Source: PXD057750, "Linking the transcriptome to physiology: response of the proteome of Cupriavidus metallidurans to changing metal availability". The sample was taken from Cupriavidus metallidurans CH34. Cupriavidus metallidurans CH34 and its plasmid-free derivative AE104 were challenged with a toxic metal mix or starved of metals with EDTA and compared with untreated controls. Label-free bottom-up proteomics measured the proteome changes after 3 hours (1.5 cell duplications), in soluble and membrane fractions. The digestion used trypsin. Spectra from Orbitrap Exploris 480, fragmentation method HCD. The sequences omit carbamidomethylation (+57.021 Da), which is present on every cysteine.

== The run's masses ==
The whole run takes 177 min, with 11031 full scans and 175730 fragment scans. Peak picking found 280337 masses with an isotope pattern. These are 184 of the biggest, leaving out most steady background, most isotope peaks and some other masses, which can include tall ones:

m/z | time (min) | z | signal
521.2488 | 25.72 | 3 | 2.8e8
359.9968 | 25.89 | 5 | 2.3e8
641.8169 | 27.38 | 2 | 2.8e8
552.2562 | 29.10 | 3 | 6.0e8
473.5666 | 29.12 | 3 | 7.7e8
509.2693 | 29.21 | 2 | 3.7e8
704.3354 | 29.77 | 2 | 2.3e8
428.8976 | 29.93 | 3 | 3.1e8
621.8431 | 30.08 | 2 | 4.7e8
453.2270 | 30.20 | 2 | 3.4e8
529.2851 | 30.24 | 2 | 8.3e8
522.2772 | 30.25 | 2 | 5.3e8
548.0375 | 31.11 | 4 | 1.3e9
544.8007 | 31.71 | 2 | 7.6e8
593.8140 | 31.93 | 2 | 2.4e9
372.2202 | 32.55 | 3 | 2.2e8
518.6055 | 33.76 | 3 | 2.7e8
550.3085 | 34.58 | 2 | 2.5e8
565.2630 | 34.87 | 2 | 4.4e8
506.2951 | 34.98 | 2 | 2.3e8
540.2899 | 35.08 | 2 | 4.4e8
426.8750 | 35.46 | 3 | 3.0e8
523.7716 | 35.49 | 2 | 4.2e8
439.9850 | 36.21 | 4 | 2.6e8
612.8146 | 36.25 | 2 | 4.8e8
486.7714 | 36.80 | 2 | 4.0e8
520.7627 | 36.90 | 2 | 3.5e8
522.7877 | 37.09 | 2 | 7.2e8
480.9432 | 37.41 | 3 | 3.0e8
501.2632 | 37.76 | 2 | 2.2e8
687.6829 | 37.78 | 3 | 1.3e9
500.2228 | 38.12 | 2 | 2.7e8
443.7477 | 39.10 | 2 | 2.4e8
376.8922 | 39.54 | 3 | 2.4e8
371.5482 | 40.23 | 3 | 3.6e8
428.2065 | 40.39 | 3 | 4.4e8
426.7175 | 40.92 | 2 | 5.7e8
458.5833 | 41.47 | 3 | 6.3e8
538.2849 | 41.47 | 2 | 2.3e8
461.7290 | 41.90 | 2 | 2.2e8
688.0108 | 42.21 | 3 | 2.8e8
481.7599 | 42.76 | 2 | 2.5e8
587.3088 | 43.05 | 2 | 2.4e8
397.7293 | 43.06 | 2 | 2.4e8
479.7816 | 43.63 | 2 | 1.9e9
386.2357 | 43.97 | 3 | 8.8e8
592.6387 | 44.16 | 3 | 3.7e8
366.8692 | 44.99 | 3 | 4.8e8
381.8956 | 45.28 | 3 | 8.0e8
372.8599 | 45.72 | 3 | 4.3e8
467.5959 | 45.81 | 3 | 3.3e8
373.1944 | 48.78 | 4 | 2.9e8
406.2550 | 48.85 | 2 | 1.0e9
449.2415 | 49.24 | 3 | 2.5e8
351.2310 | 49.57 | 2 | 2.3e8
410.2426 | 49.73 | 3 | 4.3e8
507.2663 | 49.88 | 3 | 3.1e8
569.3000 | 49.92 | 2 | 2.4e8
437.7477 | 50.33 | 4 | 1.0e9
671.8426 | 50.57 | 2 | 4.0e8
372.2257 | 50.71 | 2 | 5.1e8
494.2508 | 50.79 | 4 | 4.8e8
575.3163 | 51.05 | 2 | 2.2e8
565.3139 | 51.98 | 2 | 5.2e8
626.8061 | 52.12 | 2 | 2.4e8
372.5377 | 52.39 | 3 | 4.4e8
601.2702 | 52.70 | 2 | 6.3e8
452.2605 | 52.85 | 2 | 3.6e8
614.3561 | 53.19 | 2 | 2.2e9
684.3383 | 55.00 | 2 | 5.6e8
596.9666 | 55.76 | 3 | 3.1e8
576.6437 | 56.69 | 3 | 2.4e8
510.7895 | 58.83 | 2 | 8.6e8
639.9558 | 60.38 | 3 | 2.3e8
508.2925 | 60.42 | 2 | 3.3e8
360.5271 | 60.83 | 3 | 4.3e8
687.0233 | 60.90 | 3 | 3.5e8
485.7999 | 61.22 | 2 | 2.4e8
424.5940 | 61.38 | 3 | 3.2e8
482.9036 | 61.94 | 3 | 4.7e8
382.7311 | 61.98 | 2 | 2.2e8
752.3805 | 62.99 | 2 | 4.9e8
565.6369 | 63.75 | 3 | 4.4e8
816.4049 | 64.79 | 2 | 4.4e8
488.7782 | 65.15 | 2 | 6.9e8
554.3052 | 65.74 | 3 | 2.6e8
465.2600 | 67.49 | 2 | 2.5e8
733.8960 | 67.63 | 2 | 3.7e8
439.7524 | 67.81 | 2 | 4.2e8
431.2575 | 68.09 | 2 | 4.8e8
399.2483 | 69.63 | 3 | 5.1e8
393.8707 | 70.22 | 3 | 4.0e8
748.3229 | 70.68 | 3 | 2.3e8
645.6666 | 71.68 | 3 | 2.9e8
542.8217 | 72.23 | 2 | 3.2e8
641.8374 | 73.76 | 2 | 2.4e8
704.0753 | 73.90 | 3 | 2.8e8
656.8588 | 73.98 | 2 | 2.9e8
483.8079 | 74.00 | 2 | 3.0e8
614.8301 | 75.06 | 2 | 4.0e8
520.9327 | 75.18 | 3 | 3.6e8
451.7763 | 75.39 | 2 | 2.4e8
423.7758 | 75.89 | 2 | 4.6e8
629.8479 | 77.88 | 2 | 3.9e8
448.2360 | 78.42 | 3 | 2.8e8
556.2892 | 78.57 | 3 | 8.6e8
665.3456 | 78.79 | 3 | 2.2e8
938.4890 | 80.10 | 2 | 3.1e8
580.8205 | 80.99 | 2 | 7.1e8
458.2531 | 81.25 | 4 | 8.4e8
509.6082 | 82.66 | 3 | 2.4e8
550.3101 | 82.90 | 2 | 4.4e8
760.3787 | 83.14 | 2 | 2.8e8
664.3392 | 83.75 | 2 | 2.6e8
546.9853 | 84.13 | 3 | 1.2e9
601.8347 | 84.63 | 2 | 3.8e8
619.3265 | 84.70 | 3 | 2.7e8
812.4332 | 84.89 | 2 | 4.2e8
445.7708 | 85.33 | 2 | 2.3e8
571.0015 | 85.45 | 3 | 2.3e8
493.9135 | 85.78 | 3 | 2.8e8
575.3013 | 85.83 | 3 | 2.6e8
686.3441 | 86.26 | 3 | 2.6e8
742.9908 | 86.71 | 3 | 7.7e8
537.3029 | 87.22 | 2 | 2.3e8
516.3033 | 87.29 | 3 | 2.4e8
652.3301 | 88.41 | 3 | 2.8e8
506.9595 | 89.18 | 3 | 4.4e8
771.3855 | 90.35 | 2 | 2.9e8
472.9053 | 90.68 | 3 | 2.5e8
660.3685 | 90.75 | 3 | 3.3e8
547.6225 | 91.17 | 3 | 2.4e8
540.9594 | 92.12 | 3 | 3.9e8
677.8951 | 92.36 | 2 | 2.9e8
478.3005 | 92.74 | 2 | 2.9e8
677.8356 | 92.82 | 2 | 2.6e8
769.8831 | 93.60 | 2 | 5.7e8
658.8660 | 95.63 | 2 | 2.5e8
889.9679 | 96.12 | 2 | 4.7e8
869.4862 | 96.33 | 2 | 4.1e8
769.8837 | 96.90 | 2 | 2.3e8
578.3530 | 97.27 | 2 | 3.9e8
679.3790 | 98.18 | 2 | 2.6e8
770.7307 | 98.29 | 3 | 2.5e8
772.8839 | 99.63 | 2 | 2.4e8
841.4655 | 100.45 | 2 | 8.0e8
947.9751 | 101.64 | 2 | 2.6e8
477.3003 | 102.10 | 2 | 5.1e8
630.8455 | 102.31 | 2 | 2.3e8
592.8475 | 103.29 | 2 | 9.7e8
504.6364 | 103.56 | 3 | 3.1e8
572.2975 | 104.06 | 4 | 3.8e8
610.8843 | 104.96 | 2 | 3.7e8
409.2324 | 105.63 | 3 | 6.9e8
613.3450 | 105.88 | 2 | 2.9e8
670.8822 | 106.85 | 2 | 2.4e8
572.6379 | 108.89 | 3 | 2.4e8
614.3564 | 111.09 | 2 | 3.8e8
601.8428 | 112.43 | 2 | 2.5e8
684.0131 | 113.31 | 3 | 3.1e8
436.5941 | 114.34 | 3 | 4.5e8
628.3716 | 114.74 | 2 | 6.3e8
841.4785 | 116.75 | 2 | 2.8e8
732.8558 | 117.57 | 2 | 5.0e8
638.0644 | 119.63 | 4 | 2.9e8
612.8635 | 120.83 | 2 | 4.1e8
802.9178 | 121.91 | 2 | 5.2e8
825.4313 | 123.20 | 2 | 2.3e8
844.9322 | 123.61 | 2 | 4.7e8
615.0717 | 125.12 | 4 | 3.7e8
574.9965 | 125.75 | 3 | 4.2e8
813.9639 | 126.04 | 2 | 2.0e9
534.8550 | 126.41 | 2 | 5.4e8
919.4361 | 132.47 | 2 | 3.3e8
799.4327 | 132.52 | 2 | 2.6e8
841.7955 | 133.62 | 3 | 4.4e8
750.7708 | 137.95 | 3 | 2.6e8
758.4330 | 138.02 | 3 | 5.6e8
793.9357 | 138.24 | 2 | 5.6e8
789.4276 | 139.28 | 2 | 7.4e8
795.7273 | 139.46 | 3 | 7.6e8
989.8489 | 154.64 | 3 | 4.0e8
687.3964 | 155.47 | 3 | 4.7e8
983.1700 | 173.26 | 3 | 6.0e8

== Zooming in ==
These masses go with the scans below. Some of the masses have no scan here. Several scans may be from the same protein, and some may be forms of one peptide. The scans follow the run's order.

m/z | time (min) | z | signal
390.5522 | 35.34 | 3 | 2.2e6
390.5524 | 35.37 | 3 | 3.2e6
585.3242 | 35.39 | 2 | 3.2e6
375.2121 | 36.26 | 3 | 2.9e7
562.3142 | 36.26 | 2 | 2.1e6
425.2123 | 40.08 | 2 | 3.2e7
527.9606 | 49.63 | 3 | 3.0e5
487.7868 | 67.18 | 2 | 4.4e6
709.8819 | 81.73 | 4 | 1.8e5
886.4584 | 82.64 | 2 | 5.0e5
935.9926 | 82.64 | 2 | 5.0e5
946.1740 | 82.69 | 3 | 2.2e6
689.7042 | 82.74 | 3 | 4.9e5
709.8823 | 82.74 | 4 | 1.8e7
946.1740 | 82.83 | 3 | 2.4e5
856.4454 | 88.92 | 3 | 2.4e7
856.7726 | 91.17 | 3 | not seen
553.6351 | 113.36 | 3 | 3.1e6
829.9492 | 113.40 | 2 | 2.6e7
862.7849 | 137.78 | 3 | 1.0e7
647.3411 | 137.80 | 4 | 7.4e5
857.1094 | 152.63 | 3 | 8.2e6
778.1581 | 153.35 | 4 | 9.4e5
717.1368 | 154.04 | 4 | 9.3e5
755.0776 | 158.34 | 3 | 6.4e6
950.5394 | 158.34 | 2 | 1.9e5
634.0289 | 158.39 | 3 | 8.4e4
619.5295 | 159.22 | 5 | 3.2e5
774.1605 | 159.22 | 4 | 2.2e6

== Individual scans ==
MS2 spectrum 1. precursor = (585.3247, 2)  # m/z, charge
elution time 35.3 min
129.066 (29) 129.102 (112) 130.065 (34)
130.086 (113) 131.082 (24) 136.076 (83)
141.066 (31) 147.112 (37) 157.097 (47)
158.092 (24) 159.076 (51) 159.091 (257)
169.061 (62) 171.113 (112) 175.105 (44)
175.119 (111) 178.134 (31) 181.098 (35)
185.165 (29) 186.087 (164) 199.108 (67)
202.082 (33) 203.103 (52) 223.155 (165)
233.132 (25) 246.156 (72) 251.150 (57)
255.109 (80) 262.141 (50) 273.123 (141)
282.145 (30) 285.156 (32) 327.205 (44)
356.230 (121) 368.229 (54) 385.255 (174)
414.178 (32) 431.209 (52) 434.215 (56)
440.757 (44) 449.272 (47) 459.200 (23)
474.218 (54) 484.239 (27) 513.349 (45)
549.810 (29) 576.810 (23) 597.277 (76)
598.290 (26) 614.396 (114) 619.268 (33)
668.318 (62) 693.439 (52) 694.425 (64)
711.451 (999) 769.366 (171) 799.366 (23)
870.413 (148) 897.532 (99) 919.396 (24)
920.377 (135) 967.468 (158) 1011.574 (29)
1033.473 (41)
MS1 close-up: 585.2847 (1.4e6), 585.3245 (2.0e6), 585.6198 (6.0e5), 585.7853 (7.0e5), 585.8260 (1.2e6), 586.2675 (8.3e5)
Putative peptide: ASNWPTKPIR (0.99)
Protein: Extra-cytoplasmic Solute Receptor (bug, Q1LQ62)
Peak labels: a2 131.082, b2-18 141.066, y1-17 158.092, b2 159.076, immonium W 159.091, internal PT-28 171.113, y1 175.119, internal PT-18 181.098, internal PT 199.108, internal SN 202.082, b3-18 255.109, b3 273.123, internal PTK 327.205, y6(2+) 356.230, y3-17 368.229, y3 385.255, y7-17(2+) 440.757, y7(2+) 449.272, b4 459.200, y4 513.349, y9(2+) 549.810, p-17(2+) 576.810, y5 614.396, y6-18 693.439, y6-17 694.425, y6 711.451, y7 897.532, y8 1011.574

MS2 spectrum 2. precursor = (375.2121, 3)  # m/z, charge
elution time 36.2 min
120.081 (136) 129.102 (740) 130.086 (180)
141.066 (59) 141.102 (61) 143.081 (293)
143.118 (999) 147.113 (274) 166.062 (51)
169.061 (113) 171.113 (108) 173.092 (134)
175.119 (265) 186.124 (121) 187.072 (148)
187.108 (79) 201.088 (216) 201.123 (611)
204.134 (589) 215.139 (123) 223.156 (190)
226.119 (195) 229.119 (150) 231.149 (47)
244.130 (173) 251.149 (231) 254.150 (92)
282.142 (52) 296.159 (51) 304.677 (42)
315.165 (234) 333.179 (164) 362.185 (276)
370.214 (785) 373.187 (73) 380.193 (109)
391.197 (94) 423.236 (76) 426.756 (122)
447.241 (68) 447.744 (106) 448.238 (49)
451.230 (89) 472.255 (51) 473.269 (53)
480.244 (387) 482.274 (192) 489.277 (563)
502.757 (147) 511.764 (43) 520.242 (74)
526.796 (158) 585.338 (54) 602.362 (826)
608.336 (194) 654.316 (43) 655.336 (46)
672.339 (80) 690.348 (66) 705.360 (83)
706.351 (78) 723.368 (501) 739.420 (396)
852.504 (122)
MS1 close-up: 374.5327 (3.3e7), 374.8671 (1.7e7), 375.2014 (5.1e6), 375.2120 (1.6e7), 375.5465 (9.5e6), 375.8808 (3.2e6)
Putative peptide: AAELHINTVR (0.99)
Protein: Extra-cytoplasmic Solute Receptor (bug, Q1LQ62)
Peak labels: b2 143.081, y1 175.119, a3 244.130, internal NTV 315.165, internal ELH-18 362.185, y6(2+) 370.214, internal ELH 380.193, y7(2+) 426.756, internal AELH 451.230, y4-17 472.255, y8-18(2+) 482.274, y4 489.277, y9(2+) 526.796, y5-17 585.338, y5 602.362, y6 739.420, y7 852.504
Probably mixed in: VEGIDKFEGK/3 at m/z 374.53, with y1 147.113, y2 204.134, b2 229.119, y3 333.179, y4 480.244, y5 608.336, y6 723.368

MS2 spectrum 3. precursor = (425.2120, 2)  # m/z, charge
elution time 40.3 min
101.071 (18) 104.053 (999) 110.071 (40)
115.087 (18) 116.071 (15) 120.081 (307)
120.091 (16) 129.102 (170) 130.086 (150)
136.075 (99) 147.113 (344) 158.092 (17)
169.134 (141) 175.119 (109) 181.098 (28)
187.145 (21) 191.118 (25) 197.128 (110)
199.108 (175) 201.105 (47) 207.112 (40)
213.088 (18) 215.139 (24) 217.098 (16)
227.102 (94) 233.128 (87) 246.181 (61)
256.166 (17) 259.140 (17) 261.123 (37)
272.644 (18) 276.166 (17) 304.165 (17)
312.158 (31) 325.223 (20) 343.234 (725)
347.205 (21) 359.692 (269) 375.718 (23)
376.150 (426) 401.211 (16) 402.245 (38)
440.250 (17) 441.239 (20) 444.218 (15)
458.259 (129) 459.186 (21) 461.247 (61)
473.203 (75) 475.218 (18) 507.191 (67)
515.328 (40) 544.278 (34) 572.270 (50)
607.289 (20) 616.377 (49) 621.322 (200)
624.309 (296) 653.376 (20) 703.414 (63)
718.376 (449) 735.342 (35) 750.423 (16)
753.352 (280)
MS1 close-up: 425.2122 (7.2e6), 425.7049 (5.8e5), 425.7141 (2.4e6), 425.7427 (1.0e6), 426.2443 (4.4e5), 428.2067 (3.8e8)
Putative peptide: MPYDPVK (0.99)
Protein: Extra-cytoplasmic Solute Receptor (bug, Q1LQ62)
Peak labels: immonium M 104.053, y1-18 129.102, y1-17 130.086, immonium Y 136.075, y1 147.113, internal PV-28 169.134, internal PV 197.128, a2 201.105, internal DP 213.088, internal PY-28 233.128, y2 246.181, internal PY 261.123, internal DPV 312.158, y3-18 325.223, y3 343.234, y6(2+) 359.692, internal PYD 376.150, y4-18 440.250, y4-17 441.239, y4 458.259, internal PYDP 473.203, internal YDPV 475.218, b4 507.191, internal PYDPV 572.270, y5 621.322, y6 718.376
Probably mixed in: FSTLVQR/2 at m/z 425.74, with y1 175.119, y3 402.245, y4 515.328, y5 616.377, y6 703.414

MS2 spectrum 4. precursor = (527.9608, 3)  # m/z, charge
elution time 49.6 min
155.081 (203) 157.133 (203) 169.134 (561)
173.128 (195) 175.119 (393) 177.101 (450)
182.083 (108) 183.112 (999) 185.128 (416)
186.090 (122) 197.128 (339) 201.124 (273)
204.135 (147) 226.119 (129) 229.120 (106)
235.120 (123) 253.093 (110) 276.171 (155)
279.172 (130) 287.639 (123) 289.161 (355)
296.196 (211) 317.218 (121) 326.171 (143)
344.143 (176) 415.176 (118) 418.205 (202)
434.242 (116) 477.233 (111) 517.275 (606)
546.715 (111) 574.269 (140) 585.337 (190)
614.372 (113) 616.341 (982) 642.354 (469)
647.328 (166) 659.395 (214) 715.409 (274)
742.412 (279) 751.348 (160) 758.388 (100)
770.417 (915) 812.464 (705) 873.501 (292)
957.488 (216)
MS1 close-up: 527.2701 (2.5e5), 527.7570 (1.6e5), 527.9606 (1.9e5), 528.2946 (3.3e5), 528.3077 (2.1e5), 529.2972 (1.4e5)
Putative peptide: LRDSLGQPVVVENR (0.99)
Protein: Extra-cytoplasmic Solute Receptor (bug, Q1LQ62)
Peak labels: internal PV-28 169.134, internal SL-28 173.128, y1 175.119, internal SL-18 183.112, internal GQ 186.090, internal PV 197.128, internal SL 201.124, internal QP 226.119, internal VE 229.120, y2 289.161, internal PVV 296.196, y3 418.205, b8(2+) 434.242, y4 517.275, b5 585.337, y5 616.341, b6 642.354, y6 715.409, b7 770.417, y7 812.464

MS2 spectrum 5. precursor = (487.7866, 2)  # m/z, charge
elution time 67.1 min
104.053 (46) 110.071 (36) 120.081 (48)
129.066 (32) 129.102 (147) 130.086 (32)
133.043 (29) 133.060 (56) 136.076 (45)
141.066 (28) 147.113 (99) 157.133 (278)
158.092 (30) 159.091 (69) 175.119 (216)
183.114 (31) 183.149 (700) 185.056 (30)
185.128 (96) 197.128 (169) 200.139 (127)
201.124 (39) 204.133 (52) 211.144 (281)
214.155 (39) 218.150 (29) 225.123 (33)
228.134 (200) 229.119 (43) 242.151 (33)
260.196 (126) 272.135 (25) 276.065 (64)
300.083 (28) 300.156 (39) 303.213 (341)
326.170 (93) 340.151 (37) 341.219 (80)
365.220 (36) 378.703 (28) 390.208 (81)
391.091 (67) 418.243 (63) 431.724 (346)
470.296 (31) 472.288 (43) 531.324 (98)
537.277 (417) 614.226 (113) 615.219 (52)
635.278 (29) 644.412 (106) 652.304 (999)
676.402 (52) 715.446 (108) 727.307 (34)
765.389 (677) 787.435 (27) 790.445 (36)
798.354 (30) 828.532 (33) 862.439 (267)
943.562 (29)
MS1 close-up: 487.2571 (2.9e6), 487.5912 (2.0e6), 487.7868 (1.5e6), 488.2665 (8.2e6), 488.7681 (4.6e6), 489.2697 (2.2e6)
Putative peptide: AINPTLFAK (0.75)
Protein: Extra-cytoplasmic Solute Receptor (bug, Q1LQ62), if the peptide is right
Peak labels: immonium F 120.081, y1-18 129.102, y1-17 130.086, y1 147.113, a2 157.133, b2 185.128, y2-18 200.139, y2-17 201.124, y2 218.150, y3 365.220, y6 676.402, y7 790.445

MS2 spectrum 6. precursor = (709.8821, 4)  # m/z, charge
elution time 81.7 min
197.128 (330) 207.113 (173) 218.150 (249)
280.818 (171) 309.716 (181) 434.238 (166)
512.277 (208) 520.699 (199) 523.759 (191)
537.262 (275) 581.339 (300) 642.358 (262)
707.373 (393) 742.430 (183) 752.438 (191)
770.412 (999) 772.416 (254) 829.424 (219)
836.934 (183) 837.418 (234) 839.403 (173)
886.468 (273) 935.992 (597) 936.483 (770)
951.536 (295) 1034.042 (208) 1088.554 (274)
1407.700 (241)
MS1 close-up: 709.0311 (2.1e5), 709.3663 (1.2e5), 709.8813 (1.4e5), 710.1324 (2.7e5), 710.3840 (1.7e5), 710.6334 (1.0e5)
Compared with scan 4, this peptide measures about 1254.64 Da heavier. Shared peaks include scan 4's b6, b7 and b8(2+).
Putative peptide: LRDSLGQPVVVENRPGAGGNLGADFVAK (0.90)
Protein: Extra-cytoplasmic Solute Receptor (bug, Q1LQ62)
Peak labels: internal PV 197.128, y2 218.150, b8(2+) 434.238, b6 642.358, y7 707.373, b7 770.412, y16(2+) 772.416, y17(2+) 836.934, y18(2+) 886.468, y19(2+) 935.992, y21(2+) 1034.042

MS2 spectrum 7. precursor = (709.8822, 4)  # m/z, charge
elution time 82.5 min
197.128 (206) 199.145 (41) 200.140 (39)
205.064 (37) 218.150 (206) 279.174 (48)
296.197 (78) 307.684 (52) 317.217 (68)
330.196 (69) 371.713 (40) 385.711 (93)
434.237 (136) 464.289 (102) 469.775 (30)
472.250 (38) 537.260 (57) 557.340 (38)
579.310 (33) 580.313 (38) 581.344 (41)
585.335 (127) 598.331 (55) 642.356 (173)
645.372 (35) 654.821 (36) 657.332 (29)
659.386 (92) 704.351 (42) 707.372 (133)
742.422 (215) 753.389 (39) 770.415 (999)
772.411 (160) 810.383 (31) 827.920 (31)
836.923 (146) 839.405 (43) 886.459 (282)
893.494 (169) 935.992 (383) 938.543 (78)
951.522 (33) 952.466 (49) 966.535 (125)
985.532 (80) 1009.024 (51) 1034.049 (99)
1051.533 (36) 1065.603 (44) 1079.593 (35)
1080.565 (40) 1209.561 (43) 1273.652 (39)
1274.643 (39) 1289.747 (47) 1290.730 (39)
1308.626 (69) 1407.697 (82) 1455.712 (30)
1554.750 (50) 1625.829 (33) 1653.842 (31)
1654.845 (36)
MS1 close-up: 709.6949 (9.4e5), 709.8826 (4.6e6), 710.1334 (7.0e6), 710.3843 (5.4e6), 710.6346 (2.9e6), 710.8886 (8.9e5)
Same precursor as scan 6. Shared peaks include that scan's b7, b8(2+), y2, y7, y17(2+), y18(2+), y19(2+) and y21(2+).
Putative peptide: LRDSLGQPVVVENRPGAGGNLGADFVAK (0.99)
Protein: Extra-cytoplasmic Solute Receptor (bug, Q1LQ62)
Peak labels: internal PV 197.128, internal VV 199.145, y2-18 200.140, y2 218.150, internal PVV 296.197, y3 317.217, b7(2+) 385.711, b8(2+) 434.237, y4 464.289, b4 472.250, a5 557.340, y5 579.310, b5 585.335, b6 642.356, y7 707.372, a7 742.422, b7-17 753.389, b7 770.415, y17-18(2+) 827.920, y17(2+) 836.923, y18(2+) 886.459, y19(2+) 935.992, a9 938.543, b9 966.535, y20(2+) 985.532, b20(2+) 1009.024, y21(2+) 1034.049, b10 1065.603, y14 1273.652

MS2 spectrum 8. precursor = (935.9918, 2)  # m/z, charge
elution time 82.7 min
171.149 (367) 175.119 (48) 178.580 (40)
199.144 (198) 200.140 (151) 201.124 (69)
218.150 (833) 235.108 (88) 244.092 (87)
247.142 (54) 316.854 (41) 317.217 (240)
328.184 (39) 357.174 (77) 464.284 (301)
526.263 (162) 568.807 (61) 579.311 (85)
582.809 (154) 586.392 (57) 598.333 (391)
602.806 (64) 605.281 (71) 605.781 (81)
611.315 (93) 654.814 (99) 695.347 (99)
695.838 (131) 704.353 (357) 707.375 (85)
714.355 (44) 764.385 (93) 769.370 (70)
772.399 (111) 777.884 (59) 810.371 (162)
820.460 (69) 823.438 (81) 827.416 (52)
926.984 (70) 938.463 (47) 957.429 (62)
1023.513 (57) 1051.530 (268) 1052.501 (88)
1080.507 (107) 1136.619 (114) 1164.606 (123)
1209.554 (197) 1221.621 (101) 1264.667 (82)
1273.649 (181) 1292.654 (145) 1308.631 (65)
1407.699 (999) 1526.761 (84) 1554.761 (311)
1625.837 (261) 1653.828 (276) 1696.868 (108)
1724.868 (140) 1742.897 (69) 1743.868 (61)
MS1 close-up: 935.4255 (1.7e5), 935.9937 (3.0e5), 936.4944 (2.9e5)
Against scan 6, the neutral mass is about 965.53 Da lighter. Shared peaks include scan 6's y2, y7 and y16(2+).
Putative peptide: VVENRPGAGGNLGADFVAK (0.99)
Protein: Extra-cytoplasmic Solute Receptor (bug, Q1LQ62)
Peak labels: a2 171.149, b2 199.144, y2-18 200.140, y2-17 201.124, y2 218.150, internal EN 244.092, internal FV 247.142, y3 317.217, b3 328.184, internal LGAD 357.174, y4 464.284, b11(2+) 526.263, y5 579.311, b12(2+) 582.809, b5 598.333, b13-17(2+) 602.806, b13(2+) 611.315, b15-18(2+) 695.347, b15-17(2+) 695.838, b15(2+) 704.353, y7 707.375, b16-17(2+) 769.370, y16(2+) 772.399, b16(2+) 777.884, y8 820.460, b8 823.438, b17(2+) 827.416, p-18(2+) 926.984, b11 1051.530, a12 1136.619, b12 1164.606, b13 1221.621, a14 1264.667, y14 1273.649, b14 1292.654, b15 1407.699, y16-17 1526.761, b16 1554.761, a17 1625.837, b17 1653.828, a18 1696.868, b18 1724.868

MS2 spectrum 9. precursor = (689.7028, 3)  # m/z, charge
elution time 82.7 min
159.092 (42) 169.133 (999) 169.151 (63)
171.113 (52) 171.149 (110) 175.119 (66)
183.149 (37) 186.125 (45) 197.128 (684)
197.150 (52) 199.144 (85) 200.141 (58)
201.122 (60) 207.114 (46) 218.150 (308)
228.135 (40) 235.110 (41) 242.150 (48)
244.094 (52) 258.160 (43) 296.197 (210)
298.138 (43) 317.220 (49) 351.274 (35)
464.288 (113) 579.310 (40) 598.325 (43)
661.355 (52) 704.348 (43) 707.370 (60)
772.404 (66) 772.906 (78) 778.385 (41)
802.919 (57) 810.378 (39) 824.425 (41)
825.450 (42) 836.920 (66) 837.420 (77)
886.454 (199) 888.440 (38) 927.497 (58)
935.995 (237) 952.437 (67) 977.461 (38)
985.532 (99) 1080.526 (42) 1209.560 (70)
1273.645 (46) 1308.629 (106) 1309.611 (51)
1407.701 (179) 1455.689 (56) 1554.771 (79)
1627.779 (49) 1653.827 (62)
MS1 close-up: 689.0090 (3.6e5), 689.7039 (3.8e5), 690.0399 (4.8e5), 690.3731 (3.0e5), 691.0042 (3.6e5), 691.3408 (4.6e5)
Relative to scan 8, the neutral mass is about 196.12 Da heavier. Recurring here: scan 8's y2, y3, y4, y5, y7, y14 and y16(2+).
Putative peptide: PVVVENRPGAGGNLGADFVAK (0.99)
Protein: Extra-cytoplasmic Solute Receptor (bug, Q1LQ62)
Peak labels: a2 169.133, internal LG 171.113, internal VV-28 171.149, b2 197.128, internal VV 199.144, y2-18 200.141, y2-17 201.122, y2 218.150, internal NL 228.135, internal LGA 242.150, internal EN 244.094, b3 296.197, y3 317.220, y4 464.288, y5 579.310, y7 707.370, y16(2+) 772.404, y16(2+) M+1 772.906, y17(2+) 836.920, y17(2+) M+1 837.420, y18(2+) 886.454, y19-17(2+) 927.497, y19(2+) 935.995, y20(2+) 985.532, y14 1273.645

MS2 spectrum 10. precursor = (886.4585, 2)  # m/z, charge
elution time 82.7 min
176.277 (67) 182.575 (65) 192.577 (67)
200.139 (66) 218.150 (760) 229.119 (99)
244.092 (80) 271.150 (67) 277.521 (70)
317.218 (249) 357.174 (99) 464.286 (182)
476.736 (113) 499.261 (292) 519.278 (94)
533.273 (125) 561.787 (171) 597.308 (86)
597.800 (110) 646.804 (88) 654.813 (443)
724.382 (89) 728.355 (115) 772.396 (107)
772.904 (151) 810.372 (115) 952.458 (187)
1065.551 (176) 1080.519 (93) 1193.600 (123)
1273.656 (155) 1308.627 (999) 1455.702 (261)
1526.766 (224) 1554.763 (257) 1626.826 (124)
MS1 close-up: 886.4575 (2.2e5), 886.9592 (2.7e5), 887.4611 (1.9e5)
Compared with scan 8, the neutral mass is about 99.07 Da lighter. The two peak together, so the shorter may have broken off the longer in the ion source. Recurring here: scan 8's y2, y3, y4, y14 and y16(2+). Moved by the same mass, divided by the ion's charge: that scan's b3 to 229.119 (b2 here), b5 to 499.261 (b4 here), b8 to 724.382 (b7 here), b11 to 952.458 (b10 here), b11(2+) to 476.736 (b10(2+) here).
Putative peptide: VENRPGAGGNLGADFVAK (0.99)
Protein: Extra-cytoplasmic Solute Receptor (bug, Q1LQ62)
Peak labels: y2-18 200.139, y2 218.150, b2 229.119, internal EN 244.092, internal NR 271.150, y3 317.218, internal LGAD 357.174, y4 464.286, b10(2+) 476.736, b4 499.261, b11(2+) 533.273, b12(2+) 561.787, b13(2+) 597.308, b14(2+) 654.813, b7 724.382, b15(2+) 728.355, y16(2+) 772.396, y16(2+) M+1 772.904, b10 952.458, b11 1065.551, b13 1193.600, y14 1273.656, b14 1308.627, b15 1455.702, y16-17 1526.766, b16 1554.763

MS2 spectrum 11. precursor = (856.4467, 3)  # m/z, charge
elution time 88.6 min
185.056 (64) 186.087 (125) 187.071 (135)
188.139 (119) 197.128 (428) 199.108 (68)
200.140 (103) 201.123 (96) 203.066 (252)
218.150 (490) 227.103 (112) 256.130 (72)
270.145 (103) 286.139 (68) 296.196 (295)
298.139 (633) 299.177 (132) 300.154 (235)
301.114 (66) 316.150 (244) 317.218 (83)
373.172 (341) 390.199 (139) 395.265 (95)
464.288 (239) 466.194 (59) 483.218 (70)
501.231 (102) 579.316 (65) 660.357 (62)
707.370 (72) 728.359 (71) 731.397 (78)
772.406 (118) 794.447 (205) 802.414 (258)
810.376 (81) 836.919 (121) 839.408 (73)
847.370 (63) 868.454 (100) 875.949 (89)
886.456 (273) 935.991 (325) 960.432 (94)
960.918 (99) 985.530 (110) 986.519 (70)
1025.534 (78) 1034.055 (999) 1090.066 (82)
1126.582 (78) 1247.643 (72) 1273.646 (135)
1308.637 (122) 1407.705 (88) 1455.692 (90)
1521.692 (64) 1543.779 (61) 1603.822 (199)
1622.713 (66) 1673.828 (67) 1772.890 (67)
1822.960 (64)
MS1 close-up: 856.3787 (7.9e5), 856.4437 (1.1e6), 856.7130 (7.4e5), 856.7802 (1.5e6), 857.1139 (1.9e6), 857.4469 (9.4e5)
Relative to scan 6, this peptide measures about 269.18 Da lighter. The peaks in common include that scan's y2, y7, y16(2+), y17(2+), y18(2+), y19(2+) and y21(2+). Moved by the same mass: that scan's b6 to 373.172 (b4 here), b7 to 501.231 (b5 here).
Putative peptide: DSLGQPVVVENRPGAGGNLGADFVAK (0.99)
Protein: Extra-cytoplasmic Solute Receptor (bug, Q1LQ62)
Peak labels: b2-18 185.056, internal GQ 186.087, internal PV 197.128, y2-18 200.140, y2-17 201.123, b2 203.066, y2 218.150, internal PVV 296.196, b3-18 298.139, b3 316.150, y3 317.218, b4 373.172, internal PVVV 395.265, y4 464.288, b5-18 483.218, b5 501.231, y5 579.316, y7 707.370, y16(2+) 772.406, y17(2+) 836.919, y18(2+) 886.456, y19(2+) 935.991, y20(2+) 985.530, y21-17(2+) 1025.534, y21(2+) 1034.055, y23(2+) 1126.582, y14 1273.646, y16 1543.779
Probably mixed in: DAIYANPEATDEDYMHAAELEAK/3 at m/z 856.38, with b2 187.071, b3 300.154, y6 660.357, y7 731.397, y8 868.454

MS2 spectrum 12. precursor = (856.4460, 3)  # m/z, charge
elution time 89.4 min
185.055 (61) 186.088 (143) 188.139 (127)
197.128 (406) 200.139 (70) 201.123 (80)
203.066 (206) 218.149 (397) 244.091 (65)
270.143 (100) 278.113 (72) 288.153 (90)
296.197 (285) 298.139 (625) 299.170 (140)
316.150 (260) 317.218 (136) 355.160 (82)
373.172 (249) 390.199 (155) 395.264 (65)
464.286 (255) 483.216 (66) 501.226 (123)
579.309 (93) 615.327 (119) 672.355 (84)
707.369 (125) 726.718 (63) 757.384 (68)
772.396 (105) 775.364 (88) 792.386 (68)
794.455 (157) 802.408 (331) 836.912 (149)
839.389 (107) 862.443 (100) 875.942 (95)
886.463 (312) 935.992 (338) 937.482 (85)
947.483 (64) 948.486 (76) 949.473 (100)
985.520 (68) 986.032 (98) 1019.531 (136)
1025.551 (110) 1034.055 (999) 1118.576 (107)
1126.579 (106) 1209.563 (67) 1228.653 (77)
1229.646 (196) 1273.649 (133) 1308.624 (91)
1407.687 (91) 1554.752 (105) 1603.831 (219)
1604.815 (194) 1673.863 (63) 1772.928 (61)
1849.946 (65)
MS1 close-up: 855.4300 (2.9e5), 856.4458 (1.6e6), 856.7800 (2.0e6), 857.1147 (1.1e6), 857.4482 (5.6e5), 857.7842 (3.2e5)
Same precursor as scan 11. Shared peaks include scan 11's y14, y16(2+), y17(2+), y18(2+), y19(2+), y20(2+), y21(2+) and y23(2+).
Putative peptide: DSLGQPVVVENRPGAGGNLGADFVAK (0.99)
Protein: Extra-cytoplasmic Solute Receptor (bug, Q1LQ62)
Peak labels: b2-18 185.055, internal GQ 186.088, internal PV 197.128, y2-18 200.139, y2-17 201.123, b2 203.066, y2 218.149, internal EN 244.091, a3 288.153, internal PVV 296.197, b3-18 298.139, internal LGQ 299.170, b3 316.150, y3 317.218, b4-18 355.160, b4 373.172, internal PVVV 395.264, y4 464.286, b5-18 483.216, b5 501.226, y5 579.309, y7 707.369, y16(2+) 772.396, y17(2+) 836.912, y18(2+) 886.463, y19(2+) 935.992, y20(2+) 985.520, y21-17(2+) 1025.551, y21(2+) 1034.055, y23(2+) 1126.579, y14 1273.649

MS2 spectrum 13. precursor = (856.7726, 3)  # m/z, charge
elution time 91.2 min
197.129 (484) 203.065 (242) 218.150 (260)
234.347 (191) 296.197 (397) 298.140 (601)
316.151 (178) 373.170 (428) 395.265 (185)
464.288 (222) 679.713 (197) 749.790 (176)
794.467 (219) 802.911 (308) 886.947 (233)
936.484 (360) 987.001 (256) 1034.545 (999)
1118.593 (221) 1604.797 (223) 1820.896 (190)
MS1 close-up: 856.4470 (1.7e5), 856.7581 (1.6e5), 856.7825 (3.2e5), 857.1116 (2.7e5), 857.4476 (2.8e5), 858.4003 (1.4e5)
Putative peptide: DSLGQPVVVENRPGAGGN(+0.98)LGADFVAK (0.45); else DSLGQPVVVEN(+0.98)RPGAGGNLGADFVAK (0.35)
Protein: Extra-cytoplasmic Solute Receptor (bug, Q1LQ62), if the peptide is right
Peak labels for the first candidate: internal PV 197.129, b2 203.065, y2 218.150, internal PVV 296.197, b3-18 298.140, b3 316.151, b4 373.170, internal PVVV 395.265, y4 464.288, y18(2+) 886.947, y19(2+) 936.484, b21-17(2+) 987.001, y21(2+) 1034.545

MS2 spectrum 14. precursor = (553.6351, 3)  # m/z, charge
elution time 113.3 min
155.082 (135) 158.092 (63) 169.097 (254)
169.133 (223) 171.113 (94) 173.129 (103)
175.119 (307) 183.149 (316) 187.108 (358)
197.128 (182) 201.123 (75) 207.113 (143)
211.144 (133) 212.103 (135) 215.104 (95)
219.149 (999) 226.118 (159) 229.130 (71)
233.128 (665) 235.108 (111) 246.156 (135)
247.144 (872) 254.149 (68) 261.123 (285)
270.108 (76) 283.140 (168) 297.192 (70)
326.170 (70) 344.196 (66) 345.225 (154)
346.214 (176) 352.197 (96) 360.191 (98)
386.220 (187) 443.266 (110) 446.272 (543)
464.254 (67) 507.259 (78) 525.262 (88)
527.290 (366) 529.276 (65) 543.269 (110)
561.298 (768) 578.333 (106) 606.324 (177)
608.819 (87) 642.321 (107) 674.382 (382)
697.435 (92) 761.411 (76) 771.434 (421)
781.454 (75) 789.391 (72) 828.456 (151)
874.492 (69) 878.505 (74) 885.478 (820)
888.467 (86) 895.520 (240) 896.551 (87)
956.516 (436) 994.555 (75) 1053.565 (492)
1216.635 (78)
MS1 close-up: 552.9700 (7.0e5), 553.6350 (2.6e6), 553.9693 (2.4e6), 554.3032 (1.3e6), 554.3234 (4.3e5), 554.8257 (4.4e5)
Putative peptide: FVVPYPAGGPLDTVAR (0.99)
Protein: Extra-cytoplasmic Solute Receptor (bug, Q1LQ62)
Peak labels: internal GP 155.082, y1-17 158.092, internal PA 169.097, internal VP-28 169.133, internal VA 171.113, internal TV-28 173.129, y1 175.119, internal PL-28 183.149, internal VP 197.128, internal TV 201.123, internal PL 211.144, internal GGP 212.103, a2 219.149, internal PAG 226.118, b2-18 229.130, internal PY-28 233.128, y2 246.156, b2 247.144, internal PY 261.123, internal PAGG 283.140, internal PLD 326.170, y3 345.225, b3 346.214, internal VPY 360.191, y7(2+) 386.220, b4 443.266, y4 446.272, y11(2+) 527.290, y5 561.298, a5 578.333, b5 606.324, y12(2+) 608.819, y6 674.382, y7 771.434, y8 828.456, y9 885.478, b9 888.467, y10 956.516, y11 1053.565, y12 1216.635

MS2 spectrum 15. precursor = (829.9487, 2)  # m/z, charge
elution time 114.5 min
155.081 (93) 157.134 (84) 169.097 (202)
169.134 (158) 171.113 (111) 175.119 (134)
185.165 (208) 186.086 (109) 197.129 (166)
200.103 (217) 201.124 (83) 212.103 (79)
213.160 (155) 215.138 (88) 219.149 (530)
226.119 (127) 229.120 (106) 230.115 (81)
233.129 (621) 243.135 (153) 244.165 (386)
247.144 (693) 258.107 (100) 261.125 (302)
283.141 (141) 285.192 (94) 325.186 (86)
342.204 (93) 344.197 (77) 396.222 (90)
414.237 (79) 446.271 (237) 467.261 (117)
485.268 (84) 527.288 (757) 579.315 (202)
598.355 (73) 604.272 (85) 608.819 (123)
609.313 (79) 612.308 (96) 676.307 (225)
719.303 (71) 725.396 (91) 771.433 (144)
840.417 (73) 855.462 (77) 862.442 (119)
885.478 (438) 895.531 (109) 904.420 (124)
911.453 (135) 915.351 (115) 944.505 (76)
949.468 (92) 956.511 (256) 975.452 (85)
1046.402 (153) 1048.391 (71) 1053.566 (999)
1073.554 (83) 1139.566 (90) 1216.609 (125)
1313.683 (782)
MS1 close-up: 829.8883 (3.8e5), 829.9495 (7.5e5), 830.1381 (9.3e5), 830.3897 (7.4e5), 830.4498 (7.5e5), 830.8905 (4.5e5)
Same neutral mass as scan 14, in a different charge state. Recurring here: that scan's y1, y4, y7, y9, y10, y11, y11(2+) and y12(2+).
Putative peptide: FVVPYPAGGPLDTVAR (0.99)
Protein: Extra-cytoplasmic Solute Receptor (bug, Q1LQ62)
Peak labels: internal GP 155.081, internal PA 169.097, internal VP-28 169.134, internal VA 171.113, y1 175.119, internal AGG 186.086, internal VP 197.129, internal TV 201.124, internal GGP 212.103, a2 219.149, internal PAG 226.119, internal LD 229.120, internal PY-28 233.129, b2 247.144, internal PY 261.125, internal PAGG 283.141, internal GGPL 325.186, y4 446.271, y11(2+) 527.288, y12(2+) 608.819, y7 771.433, y9 885.478, y10 956.511, y11 1053.566, y13 1313.683
Probably mixed in: VLELDLADIPDAM(+15.99)AR/2 at m/z 829.43, with b2 213.160, b3 342.204, y6 676.307, y8 904.420, y9 975.452

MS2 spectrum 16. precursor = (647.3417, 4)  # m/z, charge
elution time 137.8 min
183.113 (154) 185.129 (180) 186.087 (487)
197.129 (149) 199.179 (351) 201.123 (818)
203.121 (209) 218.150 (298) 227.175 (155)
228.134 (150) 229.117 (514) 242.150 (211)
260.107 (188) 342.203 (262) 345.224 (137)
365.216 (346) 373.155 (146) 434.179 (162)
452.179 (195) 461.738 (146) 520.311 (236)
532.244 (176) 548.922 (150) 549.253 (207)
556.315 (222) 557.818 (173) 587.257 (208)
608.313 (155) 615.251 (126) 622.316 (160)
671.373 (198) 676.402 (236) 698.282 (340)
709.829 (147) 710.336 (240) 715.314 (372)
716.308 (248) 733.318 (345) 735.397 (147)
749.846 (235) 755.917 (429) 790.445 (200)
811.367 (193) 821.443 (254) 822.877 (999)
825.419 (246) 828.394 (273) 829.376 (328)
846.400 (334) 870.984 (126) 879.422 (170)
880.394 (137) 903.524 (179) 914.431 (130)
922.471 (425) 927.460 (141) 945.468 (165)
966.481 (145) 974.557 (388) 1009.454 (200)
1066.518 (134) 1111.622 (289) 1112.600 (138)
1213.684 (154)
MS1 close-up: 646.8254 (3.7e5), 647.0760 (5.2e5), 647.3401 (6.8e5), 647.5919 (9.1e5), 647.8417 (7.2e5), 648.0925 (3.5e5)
Putative peptide: QPADGYTIVMGAVATHAINPTLFAK (0.90)
Protein: Extra-cytoplasmic Solute Receptor (bug, Q1LQ62)
Peak labels: y3(2+) 183.113, y2-17 201.123, y2 218.150, internal GAV 228.134, internal AVA 242.150, internal MGA 260.107, y3 365.216, b5-17 452.179, y10(2+) 556.315, y6 676.402, b7-18 715.314, b7 733.318, y15(2+) 755.917, y7 790.445, y16(2+) 821.443, b8-18 828.394, b8-17 829.376, b8 846.400, y17(2+) 870.984, y8 903.524, b9-18 927.460, b9 945.468, y9 974.557, y10 1111.622

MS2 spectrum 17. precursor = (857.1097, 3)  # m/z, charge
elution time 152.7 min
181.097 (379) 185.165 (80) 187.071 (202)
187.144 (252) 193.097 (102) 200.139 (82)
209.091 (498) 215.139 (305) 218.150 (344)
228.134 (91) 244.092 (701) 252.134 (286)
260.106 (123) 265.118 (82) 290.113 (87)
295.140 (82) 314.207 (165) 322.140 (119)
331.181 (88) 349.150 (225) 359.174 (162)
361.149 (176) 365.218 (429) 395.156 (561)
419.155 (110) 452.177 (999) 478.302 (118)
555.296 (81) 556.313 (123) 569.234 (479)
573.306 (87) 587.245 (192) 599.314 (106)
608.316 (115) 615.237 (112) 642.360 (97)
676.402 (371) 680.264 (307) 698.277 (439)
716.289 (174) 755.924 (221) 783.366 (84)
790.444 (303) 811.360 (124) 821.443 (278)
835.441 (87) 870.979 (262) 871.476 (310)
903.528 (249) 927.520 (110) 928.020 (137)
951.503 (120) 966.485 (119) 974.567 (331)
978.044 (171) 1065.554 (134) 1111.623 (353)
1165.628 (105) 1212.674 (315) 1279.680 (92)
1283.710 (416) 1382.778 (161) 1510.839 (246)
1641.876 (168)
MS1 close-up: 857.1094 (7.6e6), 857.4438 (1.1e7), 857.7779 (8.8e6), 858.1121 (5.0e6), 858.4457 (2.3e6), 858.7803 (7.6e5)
Against scan 16, the neutral mass is about 17.03 Da lighter. The peaks in common include that scan's y7, y8, y9, y10, y10(2+), y15(2+), y16(2+) and y17(2+). Shifted by that mass: that scan's b7 to 716.289.
Putative peptide: (-17.03)-QPADGYTIVMGAVATHAINPTLFAK (0.99)
Protein: Extra-cytoplasmic Solute Receptor (bug, Q1LQ62)
Peak labels: a2 181.097, internal AD 187.071, internal TI-28 187.144, y2-18 200.139, b2 209.091, internal TI 215.139, y2 218.150, internal IN 228.134, internal ADG 244.092, a3 252.134, internal MGA 260.106, internal YT 265.118, internal TIV 314.207, internal GYT 322.140, internal VMGA 359.174, y3 365.218, b4 395.156, b5 452.177, y4 478.302, y10(2+) 556.313, a6 587.245, b6 615.237, y12(2+) 642.360, y6 676.402, b7-18 698.277, b7 716.289, y15(2+) 755.924, y7 790.444, b8-18 811.360, y16(2+) 821.443, y17(2+) 870.979, y17(2+) M+1 871.476, y8 903.528, y18(2+) 927.520, y18(2+) M+1 928.020, y9 974.567, y19(2+) 978.044, y10 1111.623, y11 1212.674, y12 1283.710, y13 1382.778, y15 1510.839, y16 1641.876

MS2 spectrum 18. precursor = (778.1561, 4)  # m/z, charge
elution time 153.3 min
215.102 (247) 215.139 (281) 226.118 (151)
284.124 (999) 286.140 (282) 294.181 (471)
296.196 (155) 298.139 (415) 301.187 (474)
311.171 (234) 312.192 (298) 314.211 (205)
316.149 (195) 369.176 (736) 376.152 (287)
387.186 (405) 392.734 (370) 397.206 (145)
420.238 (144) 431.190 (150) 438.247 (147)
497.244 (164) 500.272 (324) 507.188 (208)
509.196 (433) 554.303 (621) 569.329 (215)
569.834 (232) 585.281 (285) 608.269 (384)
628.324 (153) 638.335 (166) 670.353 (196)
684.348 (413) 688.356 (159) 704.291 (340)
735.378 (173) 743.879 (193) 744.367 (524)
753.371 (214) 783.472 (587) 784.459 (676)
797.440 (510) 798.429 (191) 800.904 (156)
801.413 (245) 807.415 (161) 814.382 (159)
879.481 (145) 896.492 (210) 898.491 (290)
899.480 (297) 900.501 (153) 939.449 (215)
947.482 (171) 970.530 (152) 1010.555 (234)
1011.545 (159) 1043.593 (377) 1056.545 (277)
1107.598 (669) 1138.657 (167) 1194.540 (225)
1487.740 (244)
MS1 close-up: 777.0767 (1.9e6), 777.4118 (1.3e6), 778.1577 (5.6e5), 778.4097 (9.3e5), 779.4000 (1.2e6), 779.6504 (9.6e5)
Putative peptide: MPYDPVKDFTPITLVADVPNVLVM(+15.99)HPGK (0.90)
Protein: Extra-cytoplasmic Solute Receptor (bug, Q1LQ62)
Peak labels: internal VAD 286.140, internal TPI-18 294.181, y3 301.187, internal VPN 311.171, internal TPI 312.192, internal PYD 376.152, y4-18 420.238, y4 438.247, b4 507.188, y10(2+) 554.303, y5 585.281, y6 684.348, y13-17(2+) 688.356, b13-18(2+) 744.367, b13(2+) 753.371, y7 797.440, b14-18(2+) 800.904, b14-17(2+) 801.413, b7-17 814.382, y8-17 879.481, y8 896.492, y9 1010.555, y10-64 1043.593, y10 1107.598, b10 1194.540, b13-18 1487.740
Probably mixed in: DVTAIAGPASEGMLVTLPADFSADPANAALVK/4 at m/z 778.90, with b2 215.102, b3 316.149, b4 387.186, b5 500.272, y8 783.472

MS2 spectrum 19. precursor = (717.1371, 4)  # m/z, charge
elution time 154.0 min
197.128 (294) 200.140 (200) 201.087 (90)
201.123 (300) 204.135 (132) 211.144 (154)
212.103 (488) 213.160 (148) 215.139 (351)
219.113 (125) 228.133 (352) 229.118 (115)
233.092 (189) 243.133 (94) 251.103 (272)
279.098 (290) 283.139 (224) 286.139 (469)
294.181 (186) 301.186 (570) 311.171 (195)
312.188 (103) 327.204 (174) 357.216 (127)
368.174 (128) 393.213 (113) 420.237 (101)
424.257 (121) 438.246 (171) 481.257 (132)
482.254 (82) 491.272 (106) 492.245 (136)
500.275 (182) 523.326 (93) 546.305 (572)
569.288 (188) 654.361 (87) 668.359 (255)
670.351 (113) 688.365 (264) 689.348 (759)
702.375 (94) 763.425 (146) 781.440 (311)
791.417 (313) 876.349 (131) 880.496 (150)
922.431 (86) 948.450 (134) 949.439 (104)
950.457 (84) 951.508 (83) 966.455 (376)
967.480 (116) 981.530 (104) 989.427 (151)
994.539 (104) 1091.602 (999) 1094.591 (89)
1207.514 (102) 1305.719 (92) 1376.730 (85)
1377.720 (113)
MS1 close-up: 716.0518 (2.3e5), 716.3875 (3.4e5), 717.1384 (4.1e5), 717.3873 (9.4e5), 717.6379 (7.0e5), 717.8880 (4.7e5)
Putative peptide: YDPVKDFTPITLVADVPNVLVMHPGK (0.99)
Protein: Extra-cytoplasmic Solute Receptor (bug, Q1LQ62)
Peak labels: y2 204.135, a2 251.103, b2 279.098, internal VAD 286.139, y3 301.186, internal VPN 311.171, internal NVL 327.204, internal VMH 368.174, y4-18 420.237, internal PNVL 424.257, y4 438.246, internal LVMH 481.257, internal KDFT 492.245, internal PNVLV 523.326, y10(2+) 546.305, y5 569.288, internal PNVLVM 654.361, y6 668.359, internal PVKDFT 688.365, y7 781.440, y8 880.496, b8-18 948.450, b8-17 949.439, b8 966.455, y9 994.539, y10 1091.602, y13 1376.730

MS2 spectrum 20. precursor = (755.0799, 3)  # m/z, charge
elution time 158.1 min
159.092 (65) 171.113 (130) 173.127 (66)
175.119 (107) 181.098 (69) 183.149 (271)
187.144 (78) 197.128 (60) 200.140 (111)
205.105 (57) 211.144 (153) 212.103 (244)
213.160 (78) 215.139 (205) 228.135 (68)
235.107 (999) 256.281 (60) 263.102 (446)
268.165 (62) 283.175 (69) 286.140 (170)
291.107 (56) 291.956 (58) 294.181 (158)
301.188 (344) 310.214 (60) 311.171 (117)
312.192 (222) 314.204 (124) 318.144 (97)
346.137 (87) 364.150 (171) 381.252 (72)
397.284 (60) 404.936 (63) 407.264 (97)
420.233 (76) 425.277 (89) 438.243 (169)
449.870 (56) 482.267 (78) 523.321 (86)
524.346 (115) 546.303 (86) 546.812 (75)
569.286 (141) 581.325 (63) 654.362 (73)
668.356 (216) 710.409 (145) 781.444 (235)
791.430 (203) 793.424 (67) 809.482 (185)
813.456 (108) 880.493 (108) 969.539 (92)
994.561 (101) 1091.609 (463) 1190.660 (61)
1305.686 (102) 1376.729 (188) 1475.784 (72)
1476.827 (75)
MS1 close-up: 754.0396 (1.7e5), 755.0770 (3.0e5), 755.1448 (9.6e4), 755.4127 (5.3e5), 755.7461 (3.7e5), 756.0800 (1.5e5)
Compared with scan 19, this peptide measures about 602.30 Da lighter. Shared peaks include that scan's y5, y6, y7, y8, y9, y10, y10(2+) and y13. Moved by the same mass: scan 19's b8 to 364.150 (b3 here).
Putative peptide: DFTPITLVADVPNVLVMHPGK (0.99)
Protein: Extra-cytoplasmic Solute Receptor (bug, Q1LQ62)
Peak labels: internal VA 171.113, internal PI-28 183.149, internal IT-28 187.144, internal VP 197.128, internal PI 211.144, internal PN 212.103, internal LV 213.160, internal IT 215.139, a2 235.107, b2 263.102, y3-18 283.175, internal VAD 286.140, internal TPI-18 294.181, y3 301.188, internal VPN 311.171, internal TPI 312.192, b3-18 346.137, b3 364.150, y4-18 420.233, internal PITL 425.277, y4 438.243, internal PNVLV 523.321, internal PITLV 524.346, y10(2+) 546.303, y5 569.286, internal PNVLVM 654.362, y6 668.356, y7 781.444, y8 880.493, y9 994.561, y10 1091.609, y11 1190.660, y12 1305.686, y13 1376.729, y14 1475.784

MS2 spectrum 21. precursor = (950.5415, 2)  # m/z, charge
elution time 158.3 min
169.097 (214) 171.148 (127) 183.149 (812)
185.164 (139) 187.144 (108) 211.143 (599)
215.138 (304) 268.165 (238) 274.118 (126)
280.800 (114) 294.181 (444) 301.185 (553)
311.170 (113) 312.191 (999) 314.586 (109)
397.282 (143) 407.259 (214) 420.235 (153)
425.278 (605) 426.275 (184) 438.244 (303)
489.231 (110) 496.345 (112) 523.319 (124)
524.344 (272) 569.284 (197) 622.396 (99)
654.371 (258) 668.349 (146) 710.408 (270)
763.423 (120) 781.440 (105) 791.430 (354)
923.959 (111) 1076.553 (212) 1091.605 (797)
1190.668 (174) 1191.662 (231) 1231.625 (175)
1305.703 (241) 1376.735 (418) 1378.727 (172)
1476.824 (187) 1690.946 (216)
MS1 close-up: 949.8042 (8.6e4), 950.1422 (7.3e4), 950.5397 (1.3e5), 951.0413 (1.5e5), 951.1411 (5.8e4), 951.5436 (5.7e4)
Compared with scan 20, the neutral mass is about 363.15 Da lighter. The two peak together, so the shorter may have broken off the longer in the ion source. Recurring here: that scan's y4, y5, y6, y7, y10, y11, y12 and y13.
Putative peptide: PITLVADVPNVLVMHPGK (0.99)
Protein: Extra-cytoplasmic Solute Receptor (bug, Q1LQ62)
Peak labels: a2 183.149, internal IT-28 187.144, b2 211.143, internal IT 215.138, b3-18 294.181, y3 301.185, internal VPN 311.170, b3 312.191, a4 397.282, b4-18 407.259, y4-18 420.235, b4 425.278, y4 438.244, a5 496.345, b5 524.344, y5 569.284, y6 668.349, b7 710.408, y7 781.440, b15-18(2+) 791.430, y10 1091.605, y11 1190.668, y11 M+1 1191.662, y12 1305.703, y13 1376.735

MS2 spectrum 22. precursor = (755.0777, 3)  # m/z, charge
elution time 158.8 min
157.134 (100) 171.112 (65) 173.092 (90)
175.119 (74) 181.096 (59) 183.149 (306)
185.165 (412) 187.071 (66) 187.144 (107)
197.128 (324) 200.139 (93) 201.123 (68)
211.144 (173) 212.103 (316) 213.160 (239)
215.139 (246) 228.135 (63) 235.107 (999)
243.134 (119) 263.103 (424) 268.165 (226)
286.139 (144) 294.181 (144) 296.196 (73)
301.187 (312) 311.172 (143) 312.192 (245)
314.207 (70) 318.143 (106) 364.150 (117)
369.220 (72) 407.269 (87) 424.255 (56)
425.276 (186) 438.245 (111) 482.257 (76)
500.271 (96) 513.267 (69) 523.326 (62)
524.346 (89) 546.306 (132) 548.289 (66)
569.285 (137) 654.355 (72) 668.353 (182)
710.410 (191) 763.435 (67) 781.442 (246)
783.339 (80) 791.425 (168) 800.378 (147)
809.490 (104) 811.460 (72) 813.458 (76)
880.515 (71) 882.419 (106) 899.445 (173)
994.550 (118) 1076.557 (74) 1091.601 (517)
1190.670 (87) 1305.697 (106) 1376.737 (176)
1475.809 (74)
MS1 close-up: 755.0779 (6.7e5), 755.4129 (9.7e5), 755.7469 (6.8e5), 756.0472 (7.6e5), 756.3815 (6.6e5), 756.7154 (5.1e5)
The same precursor as scan 20. Shared peaks include scan 20's y7, y9, y10, y10(2+), y11, y12, y13 and y14.
Putative peptide: DFTPITLVADVPNVLVMHPGK (0.99)
Protein: Extra-cytoplasmic Solute Receptor (bug, Q1LQ62)
Peak labels: a2 235.107, b2 263.103, internal VAD 286.139, internal TPI-18 294.181, internal TLV-18 296.196, y3 301.187, internal VPN 311.172, internal TPI 312.192, internal TLV 314.207, b3 364.150, internal PNVL 424.255, internal PITL 425.276, y4 438.245, internal PNVLV 523.326, internal PITLV 524.346, y10(2+) 546.306, y5 569.285, y6 668.353, y7 781.442, y8 880.515, y9 994.550, y10 1091.601, y11 1190.670, y12 1305.697, y13 1376.737, y14 1475.809

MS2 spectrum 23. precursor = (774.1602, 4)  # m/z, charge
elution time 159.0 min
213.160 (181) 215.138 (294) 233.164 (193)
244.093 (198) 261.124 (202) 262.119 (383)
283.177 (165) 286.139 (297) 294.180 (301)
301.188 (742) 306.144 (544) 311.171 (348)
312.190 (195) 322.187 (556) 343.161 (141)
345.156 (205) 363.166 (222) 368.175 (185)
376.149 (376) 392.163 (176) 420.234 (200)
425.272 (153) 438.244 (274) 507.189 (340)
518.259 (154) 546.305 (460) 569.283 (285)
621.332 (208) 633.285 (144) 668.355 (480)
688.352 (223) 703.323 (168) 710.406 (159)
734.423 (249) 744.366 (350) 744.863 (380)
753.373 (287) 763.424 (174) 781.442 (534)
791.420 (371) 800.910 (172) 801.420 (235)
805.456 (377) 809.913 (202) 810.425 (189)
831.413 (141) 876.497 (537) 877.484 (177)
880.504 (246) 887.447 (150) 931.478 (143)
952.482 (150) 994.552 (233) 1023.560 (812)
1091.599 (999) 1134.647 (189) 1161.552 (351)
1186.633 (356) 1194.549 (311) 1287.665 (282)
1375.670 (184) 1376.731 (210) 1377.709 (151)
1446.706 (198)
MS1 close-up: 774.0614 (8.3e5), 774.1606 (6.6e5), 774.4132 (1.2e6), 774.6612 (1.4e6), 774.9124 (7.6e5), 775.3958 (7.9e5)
Compared with scan 18, the neutral mass is about 15.98 Da lighter. Shared peaks include that scan's b4, b10, b13(2+), y3 and y4. Shifted by that mass: that scan's y5 to 569.283, y6 to 668.355, y7 to 781.442, y8 to 880.504, y9 to 994.552.
Putative peptide: MPYDPVKDFTPITLVADVPNVLVMHPGK (0.99)
Protein: Extra-cytoplasmic Solute Receptor (bug, Q1LQ62)
Peak labels: internal LV 213.160, internal IT 215.138, internal PY 261.124, y3-18 283.177, internal VAD 286.139, internal TPI-18 294.180, y3 301.188, internal VPN 311.171, internal TPI 312.190, internal VMH 368.175, internal PYD 376.149, b3 392.163, y4-18 420.234, y4 438.244, b4 507.189, y10(2+) 546.305, y5 569.283, y6 668.355, b6 703.323, b13-18(2+) 744.366, b13-17(2+) 744.863, b13(2+) 753.373, y7 781.442, b14-18(2+) 800.910, b14(2+) 809.913, b7 831.413, y8 880.504, b17(2+) 952.482, y9 994.552, y10 1091.599, b10 1194.549, y12-18 1287.665, y13 1376.731
Probably mixed in: FNTYFAALLADFR/2 at m/z 774.90, with b2 262.119, y2 322.187, b3 363.166, y5 621.332, y6 734.423, y7 805.456, y8 876.497, y9 1023.560, y10 1186.633

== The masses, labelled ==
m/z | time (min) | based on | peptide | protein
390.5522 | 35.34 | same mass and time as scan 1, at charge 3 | ASNWPTKPIR | bug
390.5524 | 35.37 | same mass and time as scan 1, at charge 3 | ASNWPTKPIR | bug
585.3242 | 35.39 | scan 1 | ASNWPTKPIR | bug
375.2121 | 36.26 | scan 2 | AAELHINTVR | bug
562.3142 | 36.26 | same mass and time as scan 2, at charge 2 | AAELHINTVR | bug
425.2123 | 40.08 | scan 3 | MPYDPVK | bug
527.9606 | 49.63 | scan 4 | LRDSLGQPVVVENR | bug
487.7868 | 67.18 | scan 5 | AINPTLFAK (uncertain) | bug, if the peptide is right
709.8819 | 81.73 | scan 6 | LRDSLGQPVVVENRPGAGGNLGADFVAK | bug
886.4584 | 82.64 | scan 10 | VENRPGAGGNLGADFVAK | bug
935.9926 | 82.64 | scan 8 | VVENRPGAGGNLGADFVAK | bug
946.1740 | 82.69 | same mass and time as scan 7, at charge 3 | LRDSLGQPVVVENRPGAGGNLGADFVAK | bug
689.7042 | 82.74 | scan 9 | PVVVENRPGAGGNLGADFVAK | bug
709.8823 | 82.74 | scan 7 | LRDSLGQPVVVENRPGAGGNLGADFVAK | bug
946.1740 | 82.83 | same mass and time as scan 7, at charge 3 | LRDSLGQPVVVENRPGAGGNLGADFVAK | bug
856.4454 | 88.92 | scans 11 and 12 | DSLGQPVVVENRPGAGGNLGADFVAK | bug
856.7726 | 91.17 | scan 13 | DSLGQPVVVENRPGAGGN(+0.98)LGADFVAK (only a guess) | bug, if the peptide is right
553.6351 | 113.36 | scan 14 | FVVPYPAGGPLDTVAR | bug
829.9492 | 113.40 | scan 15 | FVVPYPAGGPLDTVAR | bug
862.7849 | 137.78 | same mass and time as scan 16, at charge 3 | QPADGYTIVMGAVATHAINPTLFAK | bug
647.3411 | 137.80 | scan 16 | QPADGYTIVMGAVATHAINPTLFAK | bug
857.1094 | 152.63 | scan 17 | (-17.03)-QPADGYTIVMGAVATHAINPTLFAK | bug
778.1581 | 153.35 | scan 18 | MPYDPVKDFTPITLVADVPNVLVM(+15.99)HPGK | bug
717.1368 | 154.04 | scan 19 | YDPVKDFTPITLVADVPNVLVMHPGK | bug
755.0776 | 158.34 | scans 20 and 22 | DFTPITLVADVPNVLVMHPGK | bug
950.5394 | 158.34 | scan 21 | PITLVADVPNVLVMHPGK | bug
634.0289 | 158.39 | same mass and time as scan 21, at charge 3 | PITLVADVPNVLVMHPGK | bug
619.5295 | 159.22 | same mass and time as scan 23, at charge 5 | MPYDPVKDFTPITLVADVPNVLVMHPGK | bug
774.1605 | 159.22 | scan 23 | MPYDPVKDFTPITLVADVPNVLVMHPGK | bug

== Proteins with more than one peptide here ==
- Scans 1, 2, 3, 4, 6, 7, 8, 9, 10, 11, 12, 14, 15, 16, 17, 18, 19, 20, 21, 22 and 23: 15 peptides of Extra-cytoplasmic Solute Receptor (bug, Q1LQ62). These scans cover residues 27-52 and 58-148 of its 335 residues. Scans 5 and 13 may belong here too.